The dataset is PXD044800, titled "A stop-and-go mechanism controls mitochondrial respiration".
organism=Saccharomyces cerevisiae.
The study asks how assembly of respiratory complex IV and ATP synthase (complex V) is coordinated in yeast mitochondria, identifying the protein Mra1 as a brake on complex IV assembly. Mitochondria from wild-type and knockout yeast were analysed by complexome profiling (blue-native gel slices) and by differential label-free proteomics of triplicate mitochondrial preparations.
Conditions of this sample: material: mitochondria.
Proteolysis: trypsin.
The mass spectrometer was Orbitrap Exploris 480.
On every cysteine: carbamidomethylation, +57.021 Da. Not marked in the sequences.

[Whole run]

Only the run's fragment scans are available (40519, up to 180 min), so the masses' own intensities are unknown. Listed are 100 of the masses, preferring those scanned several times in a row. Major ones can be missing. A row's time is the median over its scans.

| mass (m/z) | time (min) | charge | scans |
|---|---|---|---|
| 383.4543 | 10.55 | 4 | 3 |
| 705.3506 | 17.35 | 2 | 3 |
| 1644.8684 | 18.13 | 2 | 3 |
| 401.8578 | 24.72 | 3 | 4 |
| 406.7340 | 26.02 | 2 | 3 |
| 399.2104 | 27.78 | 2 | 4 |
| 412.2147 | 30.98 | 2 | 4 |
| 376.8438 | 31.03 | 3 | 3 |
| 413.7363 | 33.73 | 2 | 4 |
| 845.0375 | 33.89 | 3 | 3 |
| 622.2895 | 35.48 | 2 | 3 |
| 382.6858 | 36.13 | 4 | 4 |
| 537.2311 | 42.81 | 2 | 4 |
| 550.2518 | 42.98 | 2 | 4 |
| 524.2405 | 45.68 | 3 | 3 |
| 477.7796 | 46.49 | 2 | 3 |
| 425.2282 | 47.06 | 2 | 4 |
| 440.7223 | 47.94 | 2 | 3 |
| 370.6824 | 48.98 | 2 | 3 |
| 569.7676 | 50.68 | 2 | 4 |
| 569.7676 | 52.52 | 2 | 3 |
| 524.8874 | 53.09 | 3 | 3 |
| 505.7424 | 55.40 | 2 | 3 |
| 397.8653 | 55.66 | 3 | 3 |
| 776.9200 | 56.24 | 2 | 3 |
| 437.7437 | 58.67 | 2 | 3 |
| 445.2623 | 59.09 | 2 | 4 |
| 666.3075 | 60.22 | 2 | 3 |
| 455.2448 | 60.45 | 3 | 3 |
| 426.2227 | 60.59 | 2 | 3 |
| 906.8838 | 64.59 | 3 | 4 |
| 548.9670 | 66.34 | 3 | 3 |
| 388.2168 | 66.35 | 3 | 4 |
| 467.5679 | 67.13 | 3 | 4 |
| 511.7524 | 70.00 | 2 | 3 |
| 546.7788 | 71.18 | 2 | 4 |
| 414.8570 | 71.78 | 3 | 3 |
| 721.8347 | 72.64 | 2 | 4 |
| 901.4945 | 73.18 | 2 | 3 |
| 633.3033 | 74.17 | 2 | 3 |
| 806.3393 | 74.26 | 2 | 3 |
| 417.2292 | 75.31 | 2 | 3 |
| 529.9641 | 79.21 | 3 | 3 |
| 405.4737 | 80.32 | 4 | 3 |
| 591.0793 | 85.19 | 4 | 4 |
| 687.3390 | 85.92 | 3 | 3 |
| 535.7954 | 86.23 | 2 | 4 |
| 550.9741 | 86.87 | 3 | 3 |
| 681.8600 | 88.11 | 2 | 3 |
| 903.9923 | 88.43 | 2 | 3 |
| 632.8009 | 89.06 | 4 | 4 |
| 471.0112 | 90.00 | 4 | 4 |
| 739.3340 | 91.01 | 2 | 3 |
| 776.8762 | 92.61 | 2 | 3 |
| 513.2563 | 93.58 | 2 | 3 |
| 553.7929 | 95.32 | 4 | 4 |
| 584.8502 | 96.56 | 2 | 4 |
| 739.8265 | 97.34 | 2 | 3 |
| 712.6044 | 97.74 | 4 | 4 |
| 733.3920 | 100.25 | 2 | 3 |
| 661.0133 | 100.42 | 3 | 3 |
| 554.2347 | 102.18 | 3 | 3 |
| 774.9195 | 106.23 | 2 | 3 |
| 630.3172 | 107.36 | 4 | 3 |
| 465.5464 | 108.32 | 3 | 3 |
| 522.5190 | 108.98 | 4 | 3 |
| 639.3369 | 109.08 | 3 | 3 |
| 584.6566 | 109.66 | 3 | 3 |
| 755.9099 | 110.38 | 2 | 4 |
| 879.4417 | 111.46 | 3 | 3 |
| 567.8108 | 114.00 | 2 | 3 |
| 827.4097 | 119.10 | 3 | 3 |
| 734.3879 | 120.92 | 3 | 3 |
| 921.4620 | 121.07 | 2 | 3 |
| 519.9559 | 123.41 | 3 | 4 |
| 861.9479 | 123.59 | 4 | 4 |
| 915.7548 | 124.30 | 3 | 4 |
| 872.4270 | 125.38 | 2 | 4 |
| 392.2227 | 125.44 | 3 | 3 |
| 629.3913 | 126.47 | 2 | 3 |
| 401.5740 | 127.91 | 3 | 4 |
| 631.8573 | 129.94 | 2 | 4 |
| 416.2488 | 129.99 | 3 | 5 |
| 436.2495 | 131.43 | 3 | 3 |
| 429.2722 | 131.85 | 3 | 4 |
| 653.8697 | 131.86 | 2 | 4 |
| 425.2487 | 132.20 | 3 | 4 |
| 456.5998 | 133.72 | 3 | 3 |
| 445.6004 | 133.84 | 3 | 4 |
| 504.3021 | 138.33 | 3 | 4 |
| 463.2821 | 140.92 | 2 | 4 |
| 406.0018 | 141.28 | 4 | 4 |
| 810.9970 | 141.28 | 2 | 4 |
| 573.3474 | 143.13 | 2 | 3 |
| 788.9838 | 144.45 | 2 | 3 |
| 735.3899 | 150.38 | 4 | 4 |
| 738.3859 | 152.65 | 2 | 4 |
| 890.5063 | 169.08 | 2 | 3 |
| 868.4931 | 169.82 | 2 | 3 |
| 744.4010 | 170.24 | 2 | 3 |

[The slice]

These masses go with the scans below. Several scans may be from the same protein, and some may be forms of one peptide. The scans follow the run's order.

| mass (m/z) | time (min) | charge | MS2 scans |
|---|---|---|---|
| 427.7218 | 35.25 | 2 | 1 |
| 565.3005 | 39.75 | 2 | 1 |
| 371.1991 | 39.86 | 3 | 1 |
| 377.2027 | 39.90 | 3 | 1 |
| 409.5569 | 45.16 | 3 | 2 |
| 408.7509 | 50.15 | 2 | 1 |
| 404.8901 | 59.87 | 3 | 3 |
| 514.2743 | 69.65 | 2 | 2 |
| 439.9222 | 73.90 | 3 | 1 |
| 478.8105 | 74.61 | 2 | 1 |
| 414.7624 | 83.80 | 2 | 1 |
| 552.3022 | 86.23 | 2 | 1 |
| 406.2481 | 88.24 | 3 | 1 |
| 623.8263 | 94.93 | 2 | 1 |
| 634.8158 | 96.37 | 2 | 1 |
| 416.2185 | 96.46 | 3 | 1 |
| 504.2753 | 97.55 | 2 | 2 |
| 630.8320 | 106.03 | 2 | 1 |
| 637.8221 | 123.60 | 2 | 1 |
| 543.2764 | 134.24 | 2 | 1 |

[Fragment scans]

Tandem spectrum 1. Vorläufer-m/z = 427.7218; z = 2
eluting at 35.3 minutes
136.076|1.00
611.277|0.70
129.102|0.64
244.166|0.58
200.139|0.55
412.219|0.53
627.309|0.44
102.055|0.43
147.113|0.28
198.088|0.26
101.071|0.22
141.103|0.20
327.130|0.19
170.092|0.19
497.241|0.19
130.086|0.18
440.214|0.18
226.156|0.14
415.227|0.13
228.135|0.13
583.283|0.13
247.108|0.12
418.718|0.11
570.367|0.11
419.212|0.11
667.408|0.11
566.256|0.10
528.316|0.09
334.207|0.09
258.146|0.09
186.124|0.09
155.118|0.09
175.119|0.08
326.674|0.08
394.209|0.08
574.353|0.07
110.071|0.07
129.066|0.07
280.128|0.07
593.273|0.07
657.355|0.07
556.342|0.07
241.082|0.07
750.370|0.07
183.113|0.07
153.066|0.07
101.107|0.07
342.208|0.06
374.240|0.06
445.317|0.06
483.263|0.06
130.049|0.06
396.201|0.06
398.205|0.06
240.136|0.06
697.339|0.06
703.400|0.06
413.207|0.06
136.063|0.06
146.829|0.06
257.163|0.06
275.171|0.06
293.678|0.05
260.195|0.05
Peptide matches:
* (+27.99)-TKHDTPK (40%)
* TK(+27.99)HDTPK (15%)
Matched peaks for the leading candidate:
b5 611.277
y1-18 129.102
y2 244.166
a1 102.055
y1 147.113
y1-17 130.086
y2-18 226.156
a5 583.283
b4-17^2+ 247.108
precursor-18^2+ 418.718
precursor-17^2+ 419.212
b2 258.146
Imm-H 110.071
b5-18 593.273
Imm-K 101.107
b1 130.049
b2-18 240.136

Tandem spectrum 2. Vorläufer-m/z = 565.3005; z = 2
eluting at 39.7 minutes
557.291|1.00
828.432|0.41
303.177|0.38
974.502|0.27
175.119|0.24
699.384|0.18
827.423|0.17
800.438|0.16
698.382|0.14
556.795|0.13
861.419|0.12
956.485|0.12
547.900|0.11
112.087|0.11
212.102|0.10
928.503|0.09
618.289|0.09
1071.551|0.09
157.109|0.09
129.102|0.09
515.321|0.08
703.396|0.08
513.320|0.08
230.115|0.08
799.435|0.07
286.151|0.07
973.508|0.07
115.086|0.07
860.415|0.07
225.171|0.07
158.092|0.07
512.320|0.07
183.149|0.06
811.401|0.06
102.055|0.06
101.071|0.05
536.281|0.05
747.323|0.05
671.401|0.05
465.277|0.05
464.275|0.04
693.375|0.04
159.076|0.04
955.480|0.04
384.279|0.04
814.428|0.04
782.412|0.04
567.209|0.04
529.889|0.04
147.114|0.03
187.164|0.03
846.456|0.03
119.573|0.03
Peptide matches:
* RLLEGEEQR (99%)
Matched peaks:
y2 303.177
y1 175.119
b7 827.423
b6 698.382
precursor-17^2+ 556.795
y8-17 956.485
Imm-R-17 112.087
y5 618.289
y1-18 157.109
a7 799.435
y2-17 286.151
y8 973.508
y7 860.415
y1-17 158.092
b4 512.320
Imm-E 102.055
Imm-Q 101.071
y6 747.323
b8 955.480

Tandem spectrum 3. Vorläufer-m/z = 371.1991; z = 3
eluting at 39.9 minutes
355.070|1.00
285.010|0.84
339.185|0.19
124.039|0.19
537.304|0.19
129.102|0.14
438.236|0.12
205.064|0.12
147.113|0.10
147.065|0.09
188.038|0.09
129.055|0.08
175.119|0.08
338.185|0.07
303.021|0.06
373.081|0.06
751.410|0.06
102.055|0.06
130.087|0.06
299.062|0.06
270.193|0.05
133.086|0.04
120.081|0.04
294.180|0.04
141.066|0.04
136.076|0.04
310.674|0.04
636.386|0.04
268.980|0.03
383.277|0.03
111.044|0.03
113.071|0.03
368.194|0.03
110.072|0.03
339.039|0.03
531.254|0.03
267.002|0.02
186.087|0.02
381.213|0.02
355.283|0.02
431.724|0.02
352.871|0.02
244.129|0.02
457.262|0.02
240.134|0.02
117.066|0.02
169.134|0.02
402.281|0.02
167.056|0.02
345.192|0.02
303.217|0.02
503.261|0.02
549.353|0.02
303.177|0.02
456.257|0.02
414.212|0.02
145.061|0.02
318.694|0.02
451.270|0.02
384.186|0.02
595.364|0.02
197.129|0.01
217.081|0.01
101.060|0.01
Peptide matches: none found

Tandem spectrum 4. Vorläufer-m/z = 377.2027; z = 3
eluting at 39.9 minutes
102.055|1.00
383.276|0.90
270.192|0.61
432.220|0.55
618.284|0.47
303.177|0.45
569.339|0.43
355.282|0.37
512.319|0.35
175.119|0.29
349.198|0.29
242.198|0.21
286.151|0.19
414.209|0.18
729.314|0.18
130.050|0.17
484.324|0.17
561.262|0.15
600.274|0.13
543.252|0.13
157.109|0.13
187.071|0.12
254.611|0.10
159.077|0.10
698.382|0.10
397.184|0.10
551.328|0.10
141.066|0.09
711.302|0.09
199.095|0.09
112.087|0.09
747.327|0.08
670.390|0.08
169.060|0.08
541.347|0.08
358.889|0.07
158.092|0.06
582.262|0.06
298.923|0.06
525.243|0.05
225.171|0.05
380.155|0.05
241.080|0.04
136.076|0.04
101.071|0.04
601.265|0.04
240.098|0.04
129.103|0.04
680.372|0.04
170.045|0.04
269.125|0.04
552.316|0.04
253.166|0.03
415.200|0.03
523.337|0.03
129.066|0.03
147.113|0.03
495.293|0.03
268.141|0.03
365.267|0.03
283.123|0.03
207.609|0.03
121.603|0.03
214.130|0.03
The same neutral mass as scan 2, at another charge and at about the same time. The peaks in common include that scan's b4, b6, y1, y2, y5 and y6.
Peptide matches:
* RLLEGEEQR (99%)
Matched peaks:
Imm-E 102.055
b3 383.276
b2 270.192
y3 432.220
y5 618.284
y2 303.177
b5 569.339
a3 355.282
b4 512.319
y1 175.119
a2 242.198
y2-17 286.151
y3-18 414.209
y6-18 729.314
a4 484.324
y4 561.262
y5-18 600.274
y4-18 543.252
y1-18 157.109
internal-EG 187.071
internal-EG-28 159.077
b6 698.382
b5-18 551.328
Imm-R-17 112.087
y6 747.327
a6 670.390
internal-EG-18 169.060
a5 541.347
y1-17 158.092
Imm-Q 101.071
b6-18 680.372
b5-17 552.316
b2-17 253.166
b4-17 495.293
b3-18 365.267
y3-18^2+ 207.609

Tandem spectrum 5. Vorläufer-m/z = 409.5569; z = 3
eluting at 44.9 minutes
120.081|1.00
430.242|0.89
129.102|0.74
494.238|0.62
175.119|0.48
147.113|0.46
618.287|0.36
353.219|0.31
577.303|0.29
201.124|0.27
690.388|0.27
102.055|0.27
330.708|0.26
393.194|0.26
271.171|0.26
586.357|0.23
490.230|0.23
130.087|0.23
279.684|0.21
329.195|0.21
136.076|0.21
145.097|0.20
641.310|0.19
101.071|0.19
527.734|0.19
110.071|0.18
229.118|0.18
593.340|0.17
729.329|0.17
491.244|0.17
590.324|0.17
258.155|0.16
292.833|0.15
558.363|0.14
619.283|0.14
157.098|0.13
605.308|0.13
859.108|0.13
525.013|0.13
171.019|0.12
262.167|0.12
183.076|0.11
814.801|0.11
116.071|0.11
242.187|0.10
Peptide matches:
* KKESLFTAM(+15.99)R (99%)
Matched peaks:
Imm-F 120.081
y4-64 430.242
b2^2+ 129.102
y4 494.238
y1 175.119
Imm-E 102.055
y3 393.194
b5 586.357
y3-64 329.195
y5 641.310
y2-64 258.155
a5 558.363

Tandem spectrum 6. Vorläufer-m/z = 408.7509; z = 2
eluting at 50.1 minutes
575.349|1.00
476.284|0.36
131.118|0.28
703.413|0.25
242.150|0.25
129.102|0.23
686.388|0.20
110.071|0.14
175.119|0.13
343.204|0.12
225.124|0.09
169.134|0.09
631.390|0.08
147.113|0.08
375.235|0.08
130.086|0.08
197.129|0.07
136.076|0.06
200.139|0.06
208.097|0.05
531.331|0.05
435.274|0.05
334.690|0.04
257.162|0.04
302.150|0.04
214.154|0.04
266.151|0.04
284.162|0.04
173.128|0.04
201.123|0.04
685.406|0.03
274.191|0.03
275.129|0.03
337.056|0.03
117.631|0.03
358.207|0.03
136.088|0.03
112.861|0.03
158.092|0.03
Peptide matches:
* LQVTTVR (99%)
Matched peaks:
y5 575.349
y4 476.284
y6 703.413
b2 242.150
y6-17 686.388
y1 175.119
y6-18^2+ 343.204
b2-17 225.124
y3 375.235
y2-17 257.162
a2 214.154
internal-VT-28 173.128
internal-VT 201.123
y6-18 685.406
y2 274.191
y3-17 358.207
y1-17 158.092

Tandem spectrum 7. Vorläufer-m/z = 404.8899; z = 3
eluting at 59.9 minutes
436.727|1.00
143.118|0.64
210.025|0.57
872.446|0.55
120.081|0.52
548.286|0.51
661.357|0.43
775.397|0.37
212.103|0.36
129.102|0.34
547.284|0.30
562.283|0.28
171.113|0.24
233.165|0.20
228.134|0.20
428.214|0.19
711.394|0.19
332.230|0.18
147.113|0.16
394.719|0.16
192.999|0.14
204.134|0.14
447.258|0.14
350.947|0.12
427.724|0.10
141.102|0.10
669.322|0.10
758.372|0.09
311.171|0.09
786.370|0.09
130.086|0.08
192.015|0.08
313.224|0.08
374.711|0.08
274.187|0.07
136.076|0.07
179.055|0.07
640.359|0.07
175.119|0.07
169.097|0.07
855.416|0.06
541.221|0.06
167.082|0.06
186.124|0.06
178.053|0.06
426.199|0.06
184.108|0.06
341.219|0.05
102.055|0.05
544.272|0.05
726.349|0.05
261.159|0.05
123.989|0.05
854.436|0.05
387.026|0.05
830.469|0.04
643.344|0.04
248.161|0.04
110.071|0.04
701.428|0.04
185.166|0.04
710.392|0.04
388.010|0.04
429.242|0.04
Peptide matches:
* VAGLPNVDDKGK (99%)
Matched peaks:
y8^2+ 436.727
a2 143.118
y8 872.446
y6 661.357
y7 775.397
internal-PN 212.103
y1-18 129.102
y5 562.283
b2 171.113
b3 228.134
y8-17^2+ 428.214
y3 332.230
y1 147.113
y2 204.134
y4 447.258
y8-18^2+ 427.724
internal-PNVDDK 669.322
y7-17 758.372
internal-PNV 311.171
y1-17 130.086
a4 313.224
y8-17 855.416
y2-18 186.124
internal-PNVD 426.199
internal-PN-28 184.108
b4 341.219
y5-18 544.272
y8-18 854.436
y6-18 643.344
y4-18 429.242

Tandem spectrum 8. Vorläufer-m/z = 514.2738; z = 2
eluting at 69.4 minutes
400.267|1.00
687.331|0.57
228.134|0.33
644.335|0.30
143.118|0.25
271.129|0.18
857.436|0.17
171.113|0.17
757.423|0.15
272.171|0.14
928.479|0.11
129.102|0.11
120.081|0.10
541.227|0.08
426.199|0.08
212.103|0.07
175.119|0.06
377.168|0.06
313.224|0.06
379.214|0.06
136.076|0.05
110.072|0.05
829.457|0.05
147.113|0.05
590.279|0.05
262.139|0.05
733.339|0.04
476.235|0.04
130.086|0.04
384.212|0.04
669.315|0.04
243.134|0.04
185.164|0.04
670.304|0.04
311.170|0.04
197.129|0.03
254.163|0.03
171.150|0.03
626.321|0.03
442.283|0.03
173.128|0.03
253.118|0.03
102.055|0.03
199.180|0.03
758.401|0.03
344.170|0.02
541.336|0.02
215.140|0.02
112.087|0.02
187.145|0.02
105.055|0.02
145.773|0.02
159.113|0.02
Relative to scan 7, this peptide measures about 185.11 Da lighter. Recurring here: scan 7's b2, b3 and y1. Shifted by that mass: that scan's y4 to 262.139 (y2 here), y5 to 377.168 (y3 here), y6 to 476.235 (y4 here), y7 to 590.279 (y5 here), y8 to 687.331 (y6 here).
Peptide matches:
* VAGLPNVDDK (99%)
Matched peaks:
y6 687.331
b3 228.134
a2 143.118
y8 857.436
b2 171.113
y9 928.479
y1-18 129.102
internal-PNVDD 541.227
internal-PNVD 426.199
y3 377.168
y1 147.113
y5 590.279
y2 262.139
y4 476.235
y1-17 130.086
y6-18 669.315
y6-17 670.304
internal-PNV 311.170
y6^2+ 344.170

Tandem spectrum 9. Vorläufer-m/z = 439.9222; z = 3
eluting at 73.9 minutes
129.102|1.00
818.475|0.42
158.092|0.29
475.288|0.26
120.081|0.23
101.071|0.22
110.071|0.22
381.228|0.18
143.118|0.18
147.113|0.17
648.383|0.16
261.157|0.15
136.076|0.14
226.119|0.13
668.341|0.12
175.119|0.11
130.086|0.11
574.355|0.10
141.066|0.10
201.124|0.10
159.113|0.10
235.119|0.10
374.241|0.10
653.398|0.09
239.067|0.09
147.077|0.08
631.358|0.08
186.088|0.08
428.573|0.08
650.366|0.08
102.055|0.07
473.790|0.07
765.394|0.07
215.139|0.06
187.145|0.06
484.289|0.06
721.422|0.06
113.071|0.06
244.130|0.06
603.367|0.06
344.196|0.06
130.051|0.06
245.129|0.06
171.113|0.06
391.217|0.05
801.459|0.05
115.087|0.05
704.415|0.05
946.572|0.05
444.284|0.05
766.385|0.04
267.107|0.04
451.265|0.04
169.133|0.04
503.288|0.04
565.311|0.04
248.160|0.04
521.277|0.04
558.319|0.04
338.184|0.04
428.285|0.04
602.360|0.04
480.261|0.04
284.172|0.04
Peptide matches:
* NASVKPFVTLNK (99%)
Matched peaks:
y1-18 129.102
y7 818.475
a2 158.092
y4 475.288
Imm-F 120.081
y1 147.113
y2 261.157
y1-17 130.086
y5 574.355
y3 374.241
b2 186.088
y8^2+ 473.790
y6 721.422
y2-17 244.130
internal-PFV 344.196
a3 245.129
y7-17 801.459
y8 946.572
y10-17^2+ 558.319
y11^2+ 602.360

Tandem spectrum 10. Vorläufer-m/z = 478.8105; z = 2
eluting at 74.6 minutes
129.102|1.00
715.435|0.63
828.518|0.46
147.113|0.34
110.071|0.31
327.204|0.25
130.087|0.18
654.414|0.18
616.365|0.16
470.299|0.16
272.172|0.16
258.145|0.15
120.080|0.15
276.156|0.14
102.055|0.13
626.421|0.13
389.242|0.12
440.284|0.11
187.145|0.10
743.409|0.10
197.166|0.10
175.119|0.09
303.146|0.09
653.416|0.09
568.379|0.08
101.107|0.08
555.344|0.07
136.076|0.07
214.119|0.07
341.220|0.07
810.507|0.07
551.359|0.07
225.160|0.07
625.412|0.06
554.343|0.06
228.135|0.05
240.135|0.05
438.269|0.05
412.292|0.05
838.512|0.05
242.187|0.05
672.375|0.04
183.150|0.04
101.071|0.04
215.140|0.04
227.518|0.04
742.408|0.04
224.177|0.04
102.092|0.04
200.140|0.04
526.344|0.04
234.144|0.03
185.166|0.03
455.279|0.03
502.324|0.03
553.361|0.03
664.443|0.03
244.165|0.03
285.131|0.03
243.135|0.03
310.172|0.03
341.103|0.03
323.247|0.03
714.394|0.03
Peptide matches:
* KLVNLLEK (99%)
Matched peaks:
y1-18 129.102
y6 715.435
y7 828.518
y1 147.113
internal-LVN 327.204
y1-17 130.087
y5 616.365
precursor-17^2+ 470.299
y2-18 258.145
y2 276.156
Imm-E 102.055
y3 389.242
internal-LVNL 440.284
b5 568.379
a1 101.107
internal-VN 214.119
internal-NLL 341.220
b7 810.507
b5-17 551.359
b2-17 225.160
internal-NL 228.135
b4-17 438.269
b2 242.187
internal-LE-28 215.140
b2-18 224.177
internal-NL-28 200.140
y4 502.324
b6-17 664.443
internal-LE 243.135
b3-18 323.247

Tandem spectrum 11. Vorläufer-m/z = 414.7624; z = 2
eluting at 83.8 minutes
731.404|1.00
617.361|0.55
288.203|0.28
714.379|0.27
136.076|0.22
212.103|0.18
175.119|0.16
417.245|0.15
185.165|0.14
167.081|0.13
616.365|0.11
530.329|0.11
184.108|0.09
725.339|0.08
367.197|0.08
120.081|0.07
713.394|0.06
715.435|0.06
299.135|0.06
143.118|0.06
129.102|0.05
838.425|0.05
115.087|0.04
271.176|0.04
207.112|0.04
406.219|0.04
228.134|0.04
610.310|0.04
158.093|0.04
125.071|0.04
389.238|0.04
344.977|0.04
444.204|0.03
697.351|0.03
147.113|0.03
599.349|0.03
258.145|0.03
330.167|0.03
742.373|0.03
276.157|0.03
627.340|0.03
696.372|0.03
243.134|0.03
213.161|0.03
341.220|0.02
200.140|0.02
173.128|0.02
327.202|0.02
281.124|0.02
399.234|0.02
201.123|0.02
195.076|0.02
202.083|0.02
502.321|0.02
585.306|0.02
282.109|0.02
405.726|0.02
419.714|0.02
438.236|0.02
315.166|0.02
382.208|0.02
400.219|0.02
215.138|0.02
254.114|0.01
Relative to scan 10, the neutral mass is about 128.10 Da lighter. The peaks in common include that scan's y1, y2, y3, y4, y5 and y6.
Peptide matches:
* LVNLLEK (90%)
Matched peaks:
a2 185.165
y5 616.365
y6 715.435
y1-18 129.102
y3 389.238
y1 147.113
y5-17 599.349
y2-18 258.145
y2 276.157
b2 213.161
b3 327.202
y4 502.321

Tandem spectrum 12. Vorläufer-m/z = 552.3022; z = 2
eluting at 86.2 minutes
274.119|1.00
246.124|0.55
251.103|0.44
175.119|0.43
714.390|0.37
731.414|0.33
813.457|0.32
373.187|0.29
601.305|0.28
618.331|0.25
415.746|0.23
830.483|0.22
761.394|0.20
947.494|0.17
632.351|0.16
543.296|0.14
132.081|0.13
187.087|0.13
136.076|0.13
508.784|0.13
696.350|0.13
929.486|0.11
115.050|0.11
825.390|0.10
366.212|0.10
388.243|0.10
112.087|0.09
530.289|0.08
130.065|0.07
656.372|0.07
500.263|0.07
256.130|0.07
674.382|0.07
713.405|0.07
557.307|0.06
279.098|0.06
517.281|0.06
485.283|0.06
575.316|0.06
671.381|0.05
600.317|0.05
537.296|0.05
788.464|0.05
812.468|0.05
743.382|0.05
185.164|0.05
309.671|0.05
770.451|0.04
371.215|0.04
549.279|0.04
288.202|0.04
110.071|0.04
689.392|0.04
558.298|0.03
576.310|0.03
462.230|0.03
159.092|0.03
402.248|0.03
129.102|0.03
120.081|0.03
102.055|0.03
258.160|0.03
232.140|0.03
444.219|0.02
Peptide matches:
* SWVITEGRR (99%)
Matched peaks:
b2 274.119
a2 246.124
y1 175.119
y6-17 714.390
y6 731.414
y7-17 813.457
b3 373.187
y5-17 601.305
y5 618.331
y7^2+ 415.746
y7 830.483
precursor-18^2+ 543.296
y8^2+ 508.784
b8 929.486
y6^2+ 366.212
y3 388.243
Imm-R-17 112.087
y4-17 500.263
y6-18 713.405
y4 517.281
y5-18 600.317
y7-18 812.468
y5^2+ 309.671
y3-17 371.215
Imm-W 159.092
Imm-E 102.055
internal-TEGR 444.219

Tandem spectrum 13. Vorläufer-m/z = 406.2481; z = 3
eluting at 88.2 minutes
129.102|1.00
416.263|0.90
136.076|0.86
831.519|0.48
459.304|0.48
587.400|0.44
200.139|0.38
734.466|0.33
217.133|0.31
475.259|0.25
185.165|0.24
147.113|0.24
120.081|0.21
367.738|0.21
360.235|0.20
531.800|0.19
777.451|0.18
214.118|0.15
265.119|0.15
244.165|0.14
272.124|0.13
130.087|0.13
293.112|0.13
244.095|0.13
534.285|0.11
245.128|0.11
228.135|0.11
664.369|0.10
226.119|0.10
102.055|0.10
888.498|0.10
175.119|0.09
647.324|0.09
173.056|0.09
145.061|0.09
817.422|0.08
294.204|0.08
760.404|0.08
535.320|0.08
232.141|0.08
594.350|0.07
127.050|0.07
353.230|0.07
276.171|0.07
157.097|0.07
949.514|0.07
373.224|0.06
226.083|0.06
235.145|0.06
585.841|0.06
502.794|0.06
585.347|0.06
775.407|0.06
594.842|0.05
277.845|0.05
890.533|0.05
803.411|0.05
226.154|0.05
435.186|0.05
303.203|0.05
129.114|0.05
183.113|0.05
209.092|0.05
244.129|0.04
Relative to scan 11, this peptide measures about 388.21 Da heavier. The peaks in common include that scan's y1. Moved by the same mass: that scan's y2 to 664.369 (y5 here), y3 to 777.451 (y6 here), y4 to 890.533 (y7 here).
Peptide matches:
* LVNLLEKYPK (99%)
Matched peaks:
y1-18 129.102
Imm-Y 136.076
a2 185.165
y1 147.113
y6 777.451
y2 244.165
y1-17 130.087
y5 664.369
Imm-E 102.055
y4 535.320
y8^2+ 502.794
y7 890.533
y2-18 226.154
Probable second peptide in the scan: DGVYENIPFKVKGR, charge 4, m/z 406.22; its peaks: b2 173.056, y1 175.119, y2 232.141, b3 272.124, y3 360.235, b4 435.186, y4 459.304, y5 587.400, y6 734.466, y7 831.519

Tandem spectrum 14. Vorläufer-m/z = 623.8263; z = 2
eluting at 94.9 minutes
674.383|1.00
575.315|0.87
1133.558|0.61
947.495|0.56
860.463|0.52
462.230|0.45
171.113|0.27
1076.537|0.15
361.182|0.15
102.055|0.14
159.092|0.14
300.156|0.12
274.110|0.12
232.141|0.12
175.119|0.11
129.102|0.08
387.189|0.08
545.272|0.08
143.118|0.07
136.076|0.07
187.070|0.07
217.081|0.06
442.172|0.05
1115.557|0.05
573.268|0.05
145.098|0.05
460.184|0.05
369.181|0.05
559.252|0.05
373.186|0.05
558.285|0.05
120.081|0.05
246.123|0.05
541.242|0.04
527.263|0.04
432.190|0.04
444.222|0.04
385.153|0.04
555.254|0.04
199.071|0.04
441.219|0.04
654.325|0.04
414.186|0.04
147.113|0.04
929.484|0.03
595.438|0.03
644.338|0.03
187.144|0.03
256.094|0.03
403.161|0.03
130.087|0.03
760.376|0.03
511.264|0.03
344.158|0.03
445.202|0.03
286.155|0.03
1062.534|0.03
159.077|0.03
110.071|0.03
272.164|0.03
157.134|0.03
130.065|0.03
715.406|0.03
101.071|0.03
Peptide matches:
* IGESWVITEGR (99%)
Matched peaks:
y6 674.383
y5 575.315
y10 1133.558
y8 947.495
y7 860.463
y4 462.230
b2 171.113
y9 1076.537
y3 361.182
Imm-E 102.055
Imm-W 159.092
b3 300.156
y2 232.141
y1 175.119
b4 387.189
a5 545.272
a2 143.118
internal-GE 187.070
internal-ES 217.081
y10-18 1115.557
b5 573.268
internal-GESW 460.184
internal-SWV 373.186
y5-17 558.285
y4-18 444.222
internal-ESW-18 385.153
b5-18 555.254
internal-ES-18 199.071
b6-18 654.325
y8-18 929.484
internal-ESW 403.161
y3-17 344.158
y4-17 445.202
internal-WV 286.155
internal-GE-28 159.077

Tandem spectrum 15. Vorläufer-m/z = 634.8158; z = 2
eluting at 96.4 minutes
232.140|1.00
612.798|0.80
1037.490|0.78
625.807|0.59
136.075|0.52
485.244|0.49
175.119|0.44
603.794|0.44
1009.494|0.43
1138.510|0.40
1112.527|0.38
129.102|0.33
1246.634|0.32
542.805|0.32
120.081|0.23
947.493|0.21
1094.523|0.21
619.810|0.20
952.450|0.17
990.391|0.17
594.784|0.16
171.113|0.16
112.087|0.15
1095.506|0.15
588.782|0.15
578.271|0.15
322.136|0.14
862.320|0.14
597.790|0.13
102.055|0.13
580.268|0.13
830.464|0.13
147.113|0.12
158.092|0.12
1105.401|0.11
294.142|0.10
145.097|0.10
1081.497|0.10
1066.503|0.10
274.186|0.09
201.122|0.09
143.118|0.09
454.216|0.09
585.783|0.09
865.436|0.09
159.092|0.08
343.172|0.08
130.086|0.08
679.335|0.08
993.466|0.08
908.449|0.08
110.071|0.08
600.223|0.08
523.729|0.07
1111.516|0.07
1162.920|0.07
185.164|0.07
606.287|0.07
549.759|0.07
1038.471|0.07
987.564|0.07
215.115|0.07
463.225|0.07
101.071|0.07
Compared with scan 14, this peptide measures about 21.98 Da heavier. Shared peaks include that scan's b2, y1, y2 and y8. Moved by the same mass: scan 14's b3 to 322.136.
Peptide matches:
* IGESWVITEGR with a sodium ion in place of a proton (+21.982 Da); the site is not settled (90%)
Matched peaks:
y2 232.140
b9 1037.490
precursor-18^2+ 625.807
y1 175.119
a9 1009.494
y10-17 1138.510
y8 947.493
b10 1094.523
b2 171.113
Imm-R-17 112.087
y10^2+ 578.271
b3 322.136
Imm-E 102.055
y1-17 158.092
a3 294.142
y9-17 1081.497
a2 143.118
Imm-W 159.092
y3-18 343.172
b8 908.449
y9^2+ 549.759
y2-17 215.115

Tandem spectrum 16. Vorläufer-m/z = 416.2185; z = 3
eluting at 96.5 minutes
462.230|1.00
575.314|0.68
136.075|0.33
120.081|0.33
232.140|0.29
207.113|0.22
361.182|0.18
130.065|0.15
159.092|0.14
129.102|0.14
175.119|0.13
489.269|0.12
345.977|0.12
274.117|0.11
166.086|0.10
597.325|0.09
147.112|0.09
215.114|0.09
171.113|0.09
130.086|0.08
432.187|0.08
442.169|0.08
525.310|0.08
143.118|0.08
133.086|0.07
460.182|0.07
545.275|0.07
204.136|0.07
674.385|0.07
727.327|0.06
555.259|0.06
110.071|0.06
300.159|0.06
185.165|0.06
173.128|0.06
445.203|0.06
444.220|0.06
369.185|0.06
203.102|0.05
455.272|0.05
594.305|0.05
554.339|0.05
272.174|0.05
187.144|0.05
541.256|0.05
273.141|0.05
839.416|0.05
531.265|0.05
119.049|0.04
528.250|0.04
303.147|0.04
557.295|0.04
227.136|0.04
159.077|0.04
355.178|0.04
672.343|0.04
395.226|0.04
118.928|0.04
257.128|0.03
Same neutral mass as scan 14, in a different charge state, but 2 min later. Recurring here: that scan's b2, b3, y1, y2, y3, y4, y5 and y6.
Peptide matches:
* IGESWVITEGR (99%)
Matched peaks:
y4 462.230
y5 575.314
y2 232.140
y3 361.182
Imm-W 159.092
y1 175.119
internal-SW 274.117
y2-17 215.114
b2 171.113
a2 143.118
internal-GESW 460.182
y6 674.385
b5-18 555.259
b3 300.159
y4-17 445.203
y4-18 444.220
b6 672.343

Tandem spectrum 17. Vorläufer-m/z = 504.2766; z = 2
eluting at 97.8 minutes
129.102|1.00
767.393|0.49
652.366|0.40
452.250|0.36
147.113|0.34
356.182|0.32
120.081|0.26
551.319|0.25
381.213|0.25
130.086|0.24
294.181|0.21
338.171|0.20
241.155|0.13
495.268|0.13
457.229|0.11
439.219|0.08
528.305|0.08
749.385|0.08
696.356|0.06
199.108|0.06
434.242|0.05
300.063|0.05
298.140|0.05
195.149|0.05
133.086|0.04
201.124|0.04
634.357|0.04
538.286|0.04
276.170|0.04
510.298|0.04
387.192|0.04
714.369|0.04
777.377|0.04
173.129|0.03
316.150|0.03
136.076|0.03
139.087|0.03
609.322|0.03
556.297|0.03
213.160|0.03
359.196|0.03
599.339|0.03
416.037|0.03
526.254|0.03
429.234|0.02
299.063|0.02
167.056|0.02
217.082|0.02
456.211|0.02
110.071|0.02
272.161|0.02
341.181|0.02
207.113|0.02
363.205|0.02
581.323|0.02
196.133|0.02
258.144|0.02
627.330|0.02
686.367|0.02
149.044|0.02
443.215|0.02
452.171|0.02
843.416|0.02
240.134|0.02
Peptide matches:
* S(-18.01)LHHLGSFK (65%)
Matched peaks:
y1-18 129.102
y1 147.113
Imm-F 120.081
y5 551.319
y3 381.213
y1-17 130.086
y2 294.181
precursor-18^2+ 495.268
b4 457.229
b4-18 439.219
b7-18 696.356
y2-18 276.170
b7 714.369
b6-18 609.322
a6 599.339
a4 429.234
Imm-H 110.071
y3-18 363.205
internal-LGS 258.144
b6 627.330
internal-LGS-18 240.134

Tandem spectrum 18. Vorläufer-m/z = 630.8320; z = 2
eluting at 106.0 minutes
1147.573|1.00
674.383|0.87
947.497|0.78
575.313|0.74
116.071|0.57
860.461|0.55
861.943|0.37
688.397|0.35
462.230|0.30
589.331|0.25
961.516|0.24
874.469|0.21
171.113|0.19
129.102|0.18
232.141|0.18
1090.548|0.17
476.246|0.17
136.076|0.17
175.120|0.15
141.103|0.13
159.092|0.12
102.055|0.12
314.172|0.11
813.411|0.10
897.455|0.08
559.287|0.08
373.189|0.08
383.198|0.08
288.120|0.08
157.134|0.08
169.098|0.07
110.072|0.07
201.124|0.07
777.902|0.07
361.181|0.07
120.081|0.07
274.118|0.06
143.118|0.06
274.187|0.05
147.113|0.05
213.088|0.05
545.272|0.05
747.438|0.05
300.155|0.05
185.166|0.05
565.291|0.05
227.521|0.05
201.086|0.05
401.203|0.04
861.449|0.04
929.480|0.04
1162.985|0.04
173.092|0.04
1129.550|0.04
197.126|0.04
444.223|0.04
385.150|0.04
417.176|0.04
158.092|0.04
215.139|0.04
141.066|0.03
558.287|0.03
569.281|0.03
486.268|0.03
Against scan 14, the neutral mass is about 14.01 Da heavier. Shared peaks include that scan's y1, y2, y3, y4, y5, y6, y7 and y8. Moved by the same mass: that scan's b3 to 314.172, b4 to 401.203, y9 to 1090.548, y10 to 1147.573.
Peptide matches:
* IGE(+14.02)SWVITEGR (90%)
Matched peaks:
y10 1147.573
y6 674.383
y8 947.497
y5 575.313
y7 860.461
y4 462.230
b2 171.113
y2 232.141
y9 1090.548
y1 175.120
Imm-W 159.092
Imm-E 102.055
b3 314.172
internal-SWV 373.189
b4-18 383.198
internal-GE(+14.02)S 288.120
y3 361.181
internal-SW 274.118
a2 143.118
y10-18^2+ 565.291
internal-GE(+14.02) 201.086
b4 401.203
y8-18 929.480
internal-GE(+14.02)-28 173.092
y10-18 1129.550
internal-IT-18 197.126
y4-18 444.223
internal-E(+14.02)SW 417.176
y1-17 158.092
internal-IT 215.139
y5-17 558.287
internal-SWVI 486.268

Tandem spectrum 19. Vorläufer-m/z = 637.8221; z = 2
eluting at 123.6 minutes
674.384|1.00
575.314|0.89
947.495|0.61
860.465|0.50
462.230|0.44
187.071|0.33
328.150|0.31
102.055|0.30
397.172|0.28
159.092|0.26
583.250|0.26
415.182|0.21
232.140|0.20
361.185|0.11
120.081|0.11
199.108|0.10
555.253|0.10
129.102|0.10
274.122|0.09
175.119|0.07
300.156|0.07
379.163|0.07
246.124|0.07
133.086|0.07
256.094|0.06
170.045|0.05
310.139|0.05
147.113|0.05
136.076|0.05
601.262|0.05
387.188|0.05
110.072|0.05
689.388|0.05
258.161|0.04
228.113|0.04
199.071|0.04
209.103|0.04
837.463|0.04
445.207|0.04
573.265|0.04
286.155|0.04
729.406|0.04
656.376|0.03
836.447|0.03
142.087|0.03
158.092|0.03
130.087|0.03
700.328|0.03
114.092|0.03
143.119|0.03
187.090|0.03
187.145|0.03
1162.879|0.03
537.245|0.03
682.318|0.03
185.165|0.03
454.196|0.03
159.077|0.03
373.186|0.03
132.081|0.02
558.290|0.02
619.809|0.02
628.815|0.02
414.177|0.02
Against scan 14, the neutral mass is about 27.99 Da heavier. Recurring here: that scan's y1, y2, y3, y4, y5, y6, y7 and y8. Shifted by that mass: scan 14's b2 to 199.108, b3 to 328.150, b4 to 415.182, b5 to 601.262.
Peptide matches:
* (+27.99)-IGESWVITEGR (90%)
Matched peaks:
y6 674.384
y5 575.314
y8 947.495
y7 860.465
y4 462.230
internal-GE 187.071
b3 328.150
Imm-E 102.055
b4-18 397.172
Imm-W 159.092
b5-18 583.250
b4 415.182
y2 232.140
y3 361.185
b2 199.108
y1 175.119
a3 300.156
b3-18 310.139
b5 601.262
a4 387.188
internal-WV-28 258.161
y4-17 445.207
a5 573.265
internal-WV 286.155
y6-18 656.376
b1 142.087
y1-17 158.092
b6 700.328
a1 114.092
b6-18 682.318
internal-GE-28 159.077
internal-SWV 373.186
y5-17 558.290
precursor-18^2+ 628.815

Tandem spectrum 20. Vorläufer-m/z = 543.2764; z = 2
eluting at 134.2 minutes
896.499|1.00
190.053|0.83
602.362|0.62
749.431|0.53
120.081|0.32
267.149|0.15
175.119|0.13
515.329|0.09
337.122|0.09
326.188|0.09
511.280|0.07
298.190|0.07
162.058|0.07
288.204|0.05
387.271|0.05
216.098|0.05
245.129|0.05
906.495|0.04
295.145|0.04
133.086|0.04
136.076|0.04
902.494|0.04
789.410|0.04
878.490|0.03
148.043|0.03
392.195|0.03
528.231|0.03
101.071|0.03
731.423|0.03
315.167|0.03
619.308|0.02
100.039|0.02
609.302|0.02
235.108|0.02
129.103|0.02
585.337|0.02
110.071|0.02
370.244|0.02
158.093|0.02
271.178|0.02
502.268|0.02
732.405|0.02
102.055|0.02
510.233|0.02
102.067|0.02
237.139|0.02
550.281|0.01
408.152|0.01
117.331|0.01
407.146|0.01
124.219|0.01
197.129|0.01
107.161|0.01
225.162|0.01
Peptide matches:
* (+42.01)-M(+15.99)FFSQVLR (99%)
Matched peaks:
y7 896.499
b1 190.053
y5 602.362
y6 749.431
Imm-F 120.081
internal-FF-28 267.149
y1 175.119
y4 515.329
b2 337.122
precursor-64^2+ 511.280
a1 162.058
y2 288.204
y3 387.271
internal-SQ 216.098
internal-FF 295.145
y7-18 878.490
Imm-Q 101.071
y6-18 731.423
internal-SQV 315.167
internal-FS 235.108
y5-17 585.337
y3-17 370.244
y1-17 158.093
y2-17 271.178
y6-17 732.405
internal-FFSQ 510.233

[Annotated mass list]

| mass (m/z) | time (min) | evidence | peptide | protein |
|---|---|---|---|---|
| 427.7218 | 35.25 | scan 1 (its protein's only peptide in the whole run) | (+27.99)-TKHDTPK (only a guess) | NOP58, if the peptide is right (rests on one peptide) |
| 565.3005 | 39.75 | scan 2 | RLLEGEEQR | - |
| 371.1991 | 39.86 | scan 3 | not assigned | - |
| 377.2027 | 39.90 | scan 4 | RLLEGEEQR | - |
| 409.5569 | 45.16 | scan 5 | KKESLFTAM(+15.99)R | CBP6 |
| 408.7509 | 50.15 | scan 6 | LQVTTVR | PHO88 |
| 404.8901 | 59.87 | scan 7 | VAGLPNVDDKGK | CBP6 |
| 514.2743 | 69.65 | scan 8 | VAGLPNVDDK | CBP6 |
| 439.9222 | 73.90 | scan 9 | NASVKPFVTLNK | RSM23 |
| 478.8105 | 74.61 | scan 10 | KLVNLLEK | CBP6 |
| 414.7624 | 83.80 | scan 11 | LVNLLEK | CBP6 |
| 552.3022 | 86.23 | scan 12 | SWVITEGRR | COX26 |
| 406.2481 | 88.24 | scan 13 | LVNLLEKYPK | CBP6 |
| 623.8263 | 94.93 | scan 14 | IGESWVITEGR | COX26 |
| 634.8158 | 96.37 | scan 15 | IGESWVITEGR + a sodium ion in place of a proton (+21.982 Da) (site open) | COX26 |
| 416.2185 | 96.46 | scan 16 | IGESWVITEGR | COX26 |
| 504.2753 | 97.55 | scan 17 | S(-18.01)LHHLGSFK (uncertain) | RSM23, if the peptide is right |
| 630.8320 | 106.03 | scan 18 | IGE(+14.02)SWVITEGR | COX26 |
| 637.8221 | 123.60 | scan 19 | (+27.99)-IGESWVITEGR | COX26 |
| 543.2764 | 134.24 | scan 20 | (+42.01)-M(+15.99)FFSQVLR | COX26 |

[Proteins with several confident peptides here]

- Scans 5, 7, 8, 10, 11 and 13: 6 peptides of Cytochrome B pre-mRNA-processing protein 6 (CBP6, P07253). These scans cover residues 13-23, 43-54 and 147-156 of its 162 residues.
- Scans 12, 14, 15, 16, 18, 19 and 20: 3 peptides of Cytochrome c oxidase subunit 26, mitochondrial (COX26, Q2V2P9). These scans cover residues 1-8 and 24-35 of its 66 residues.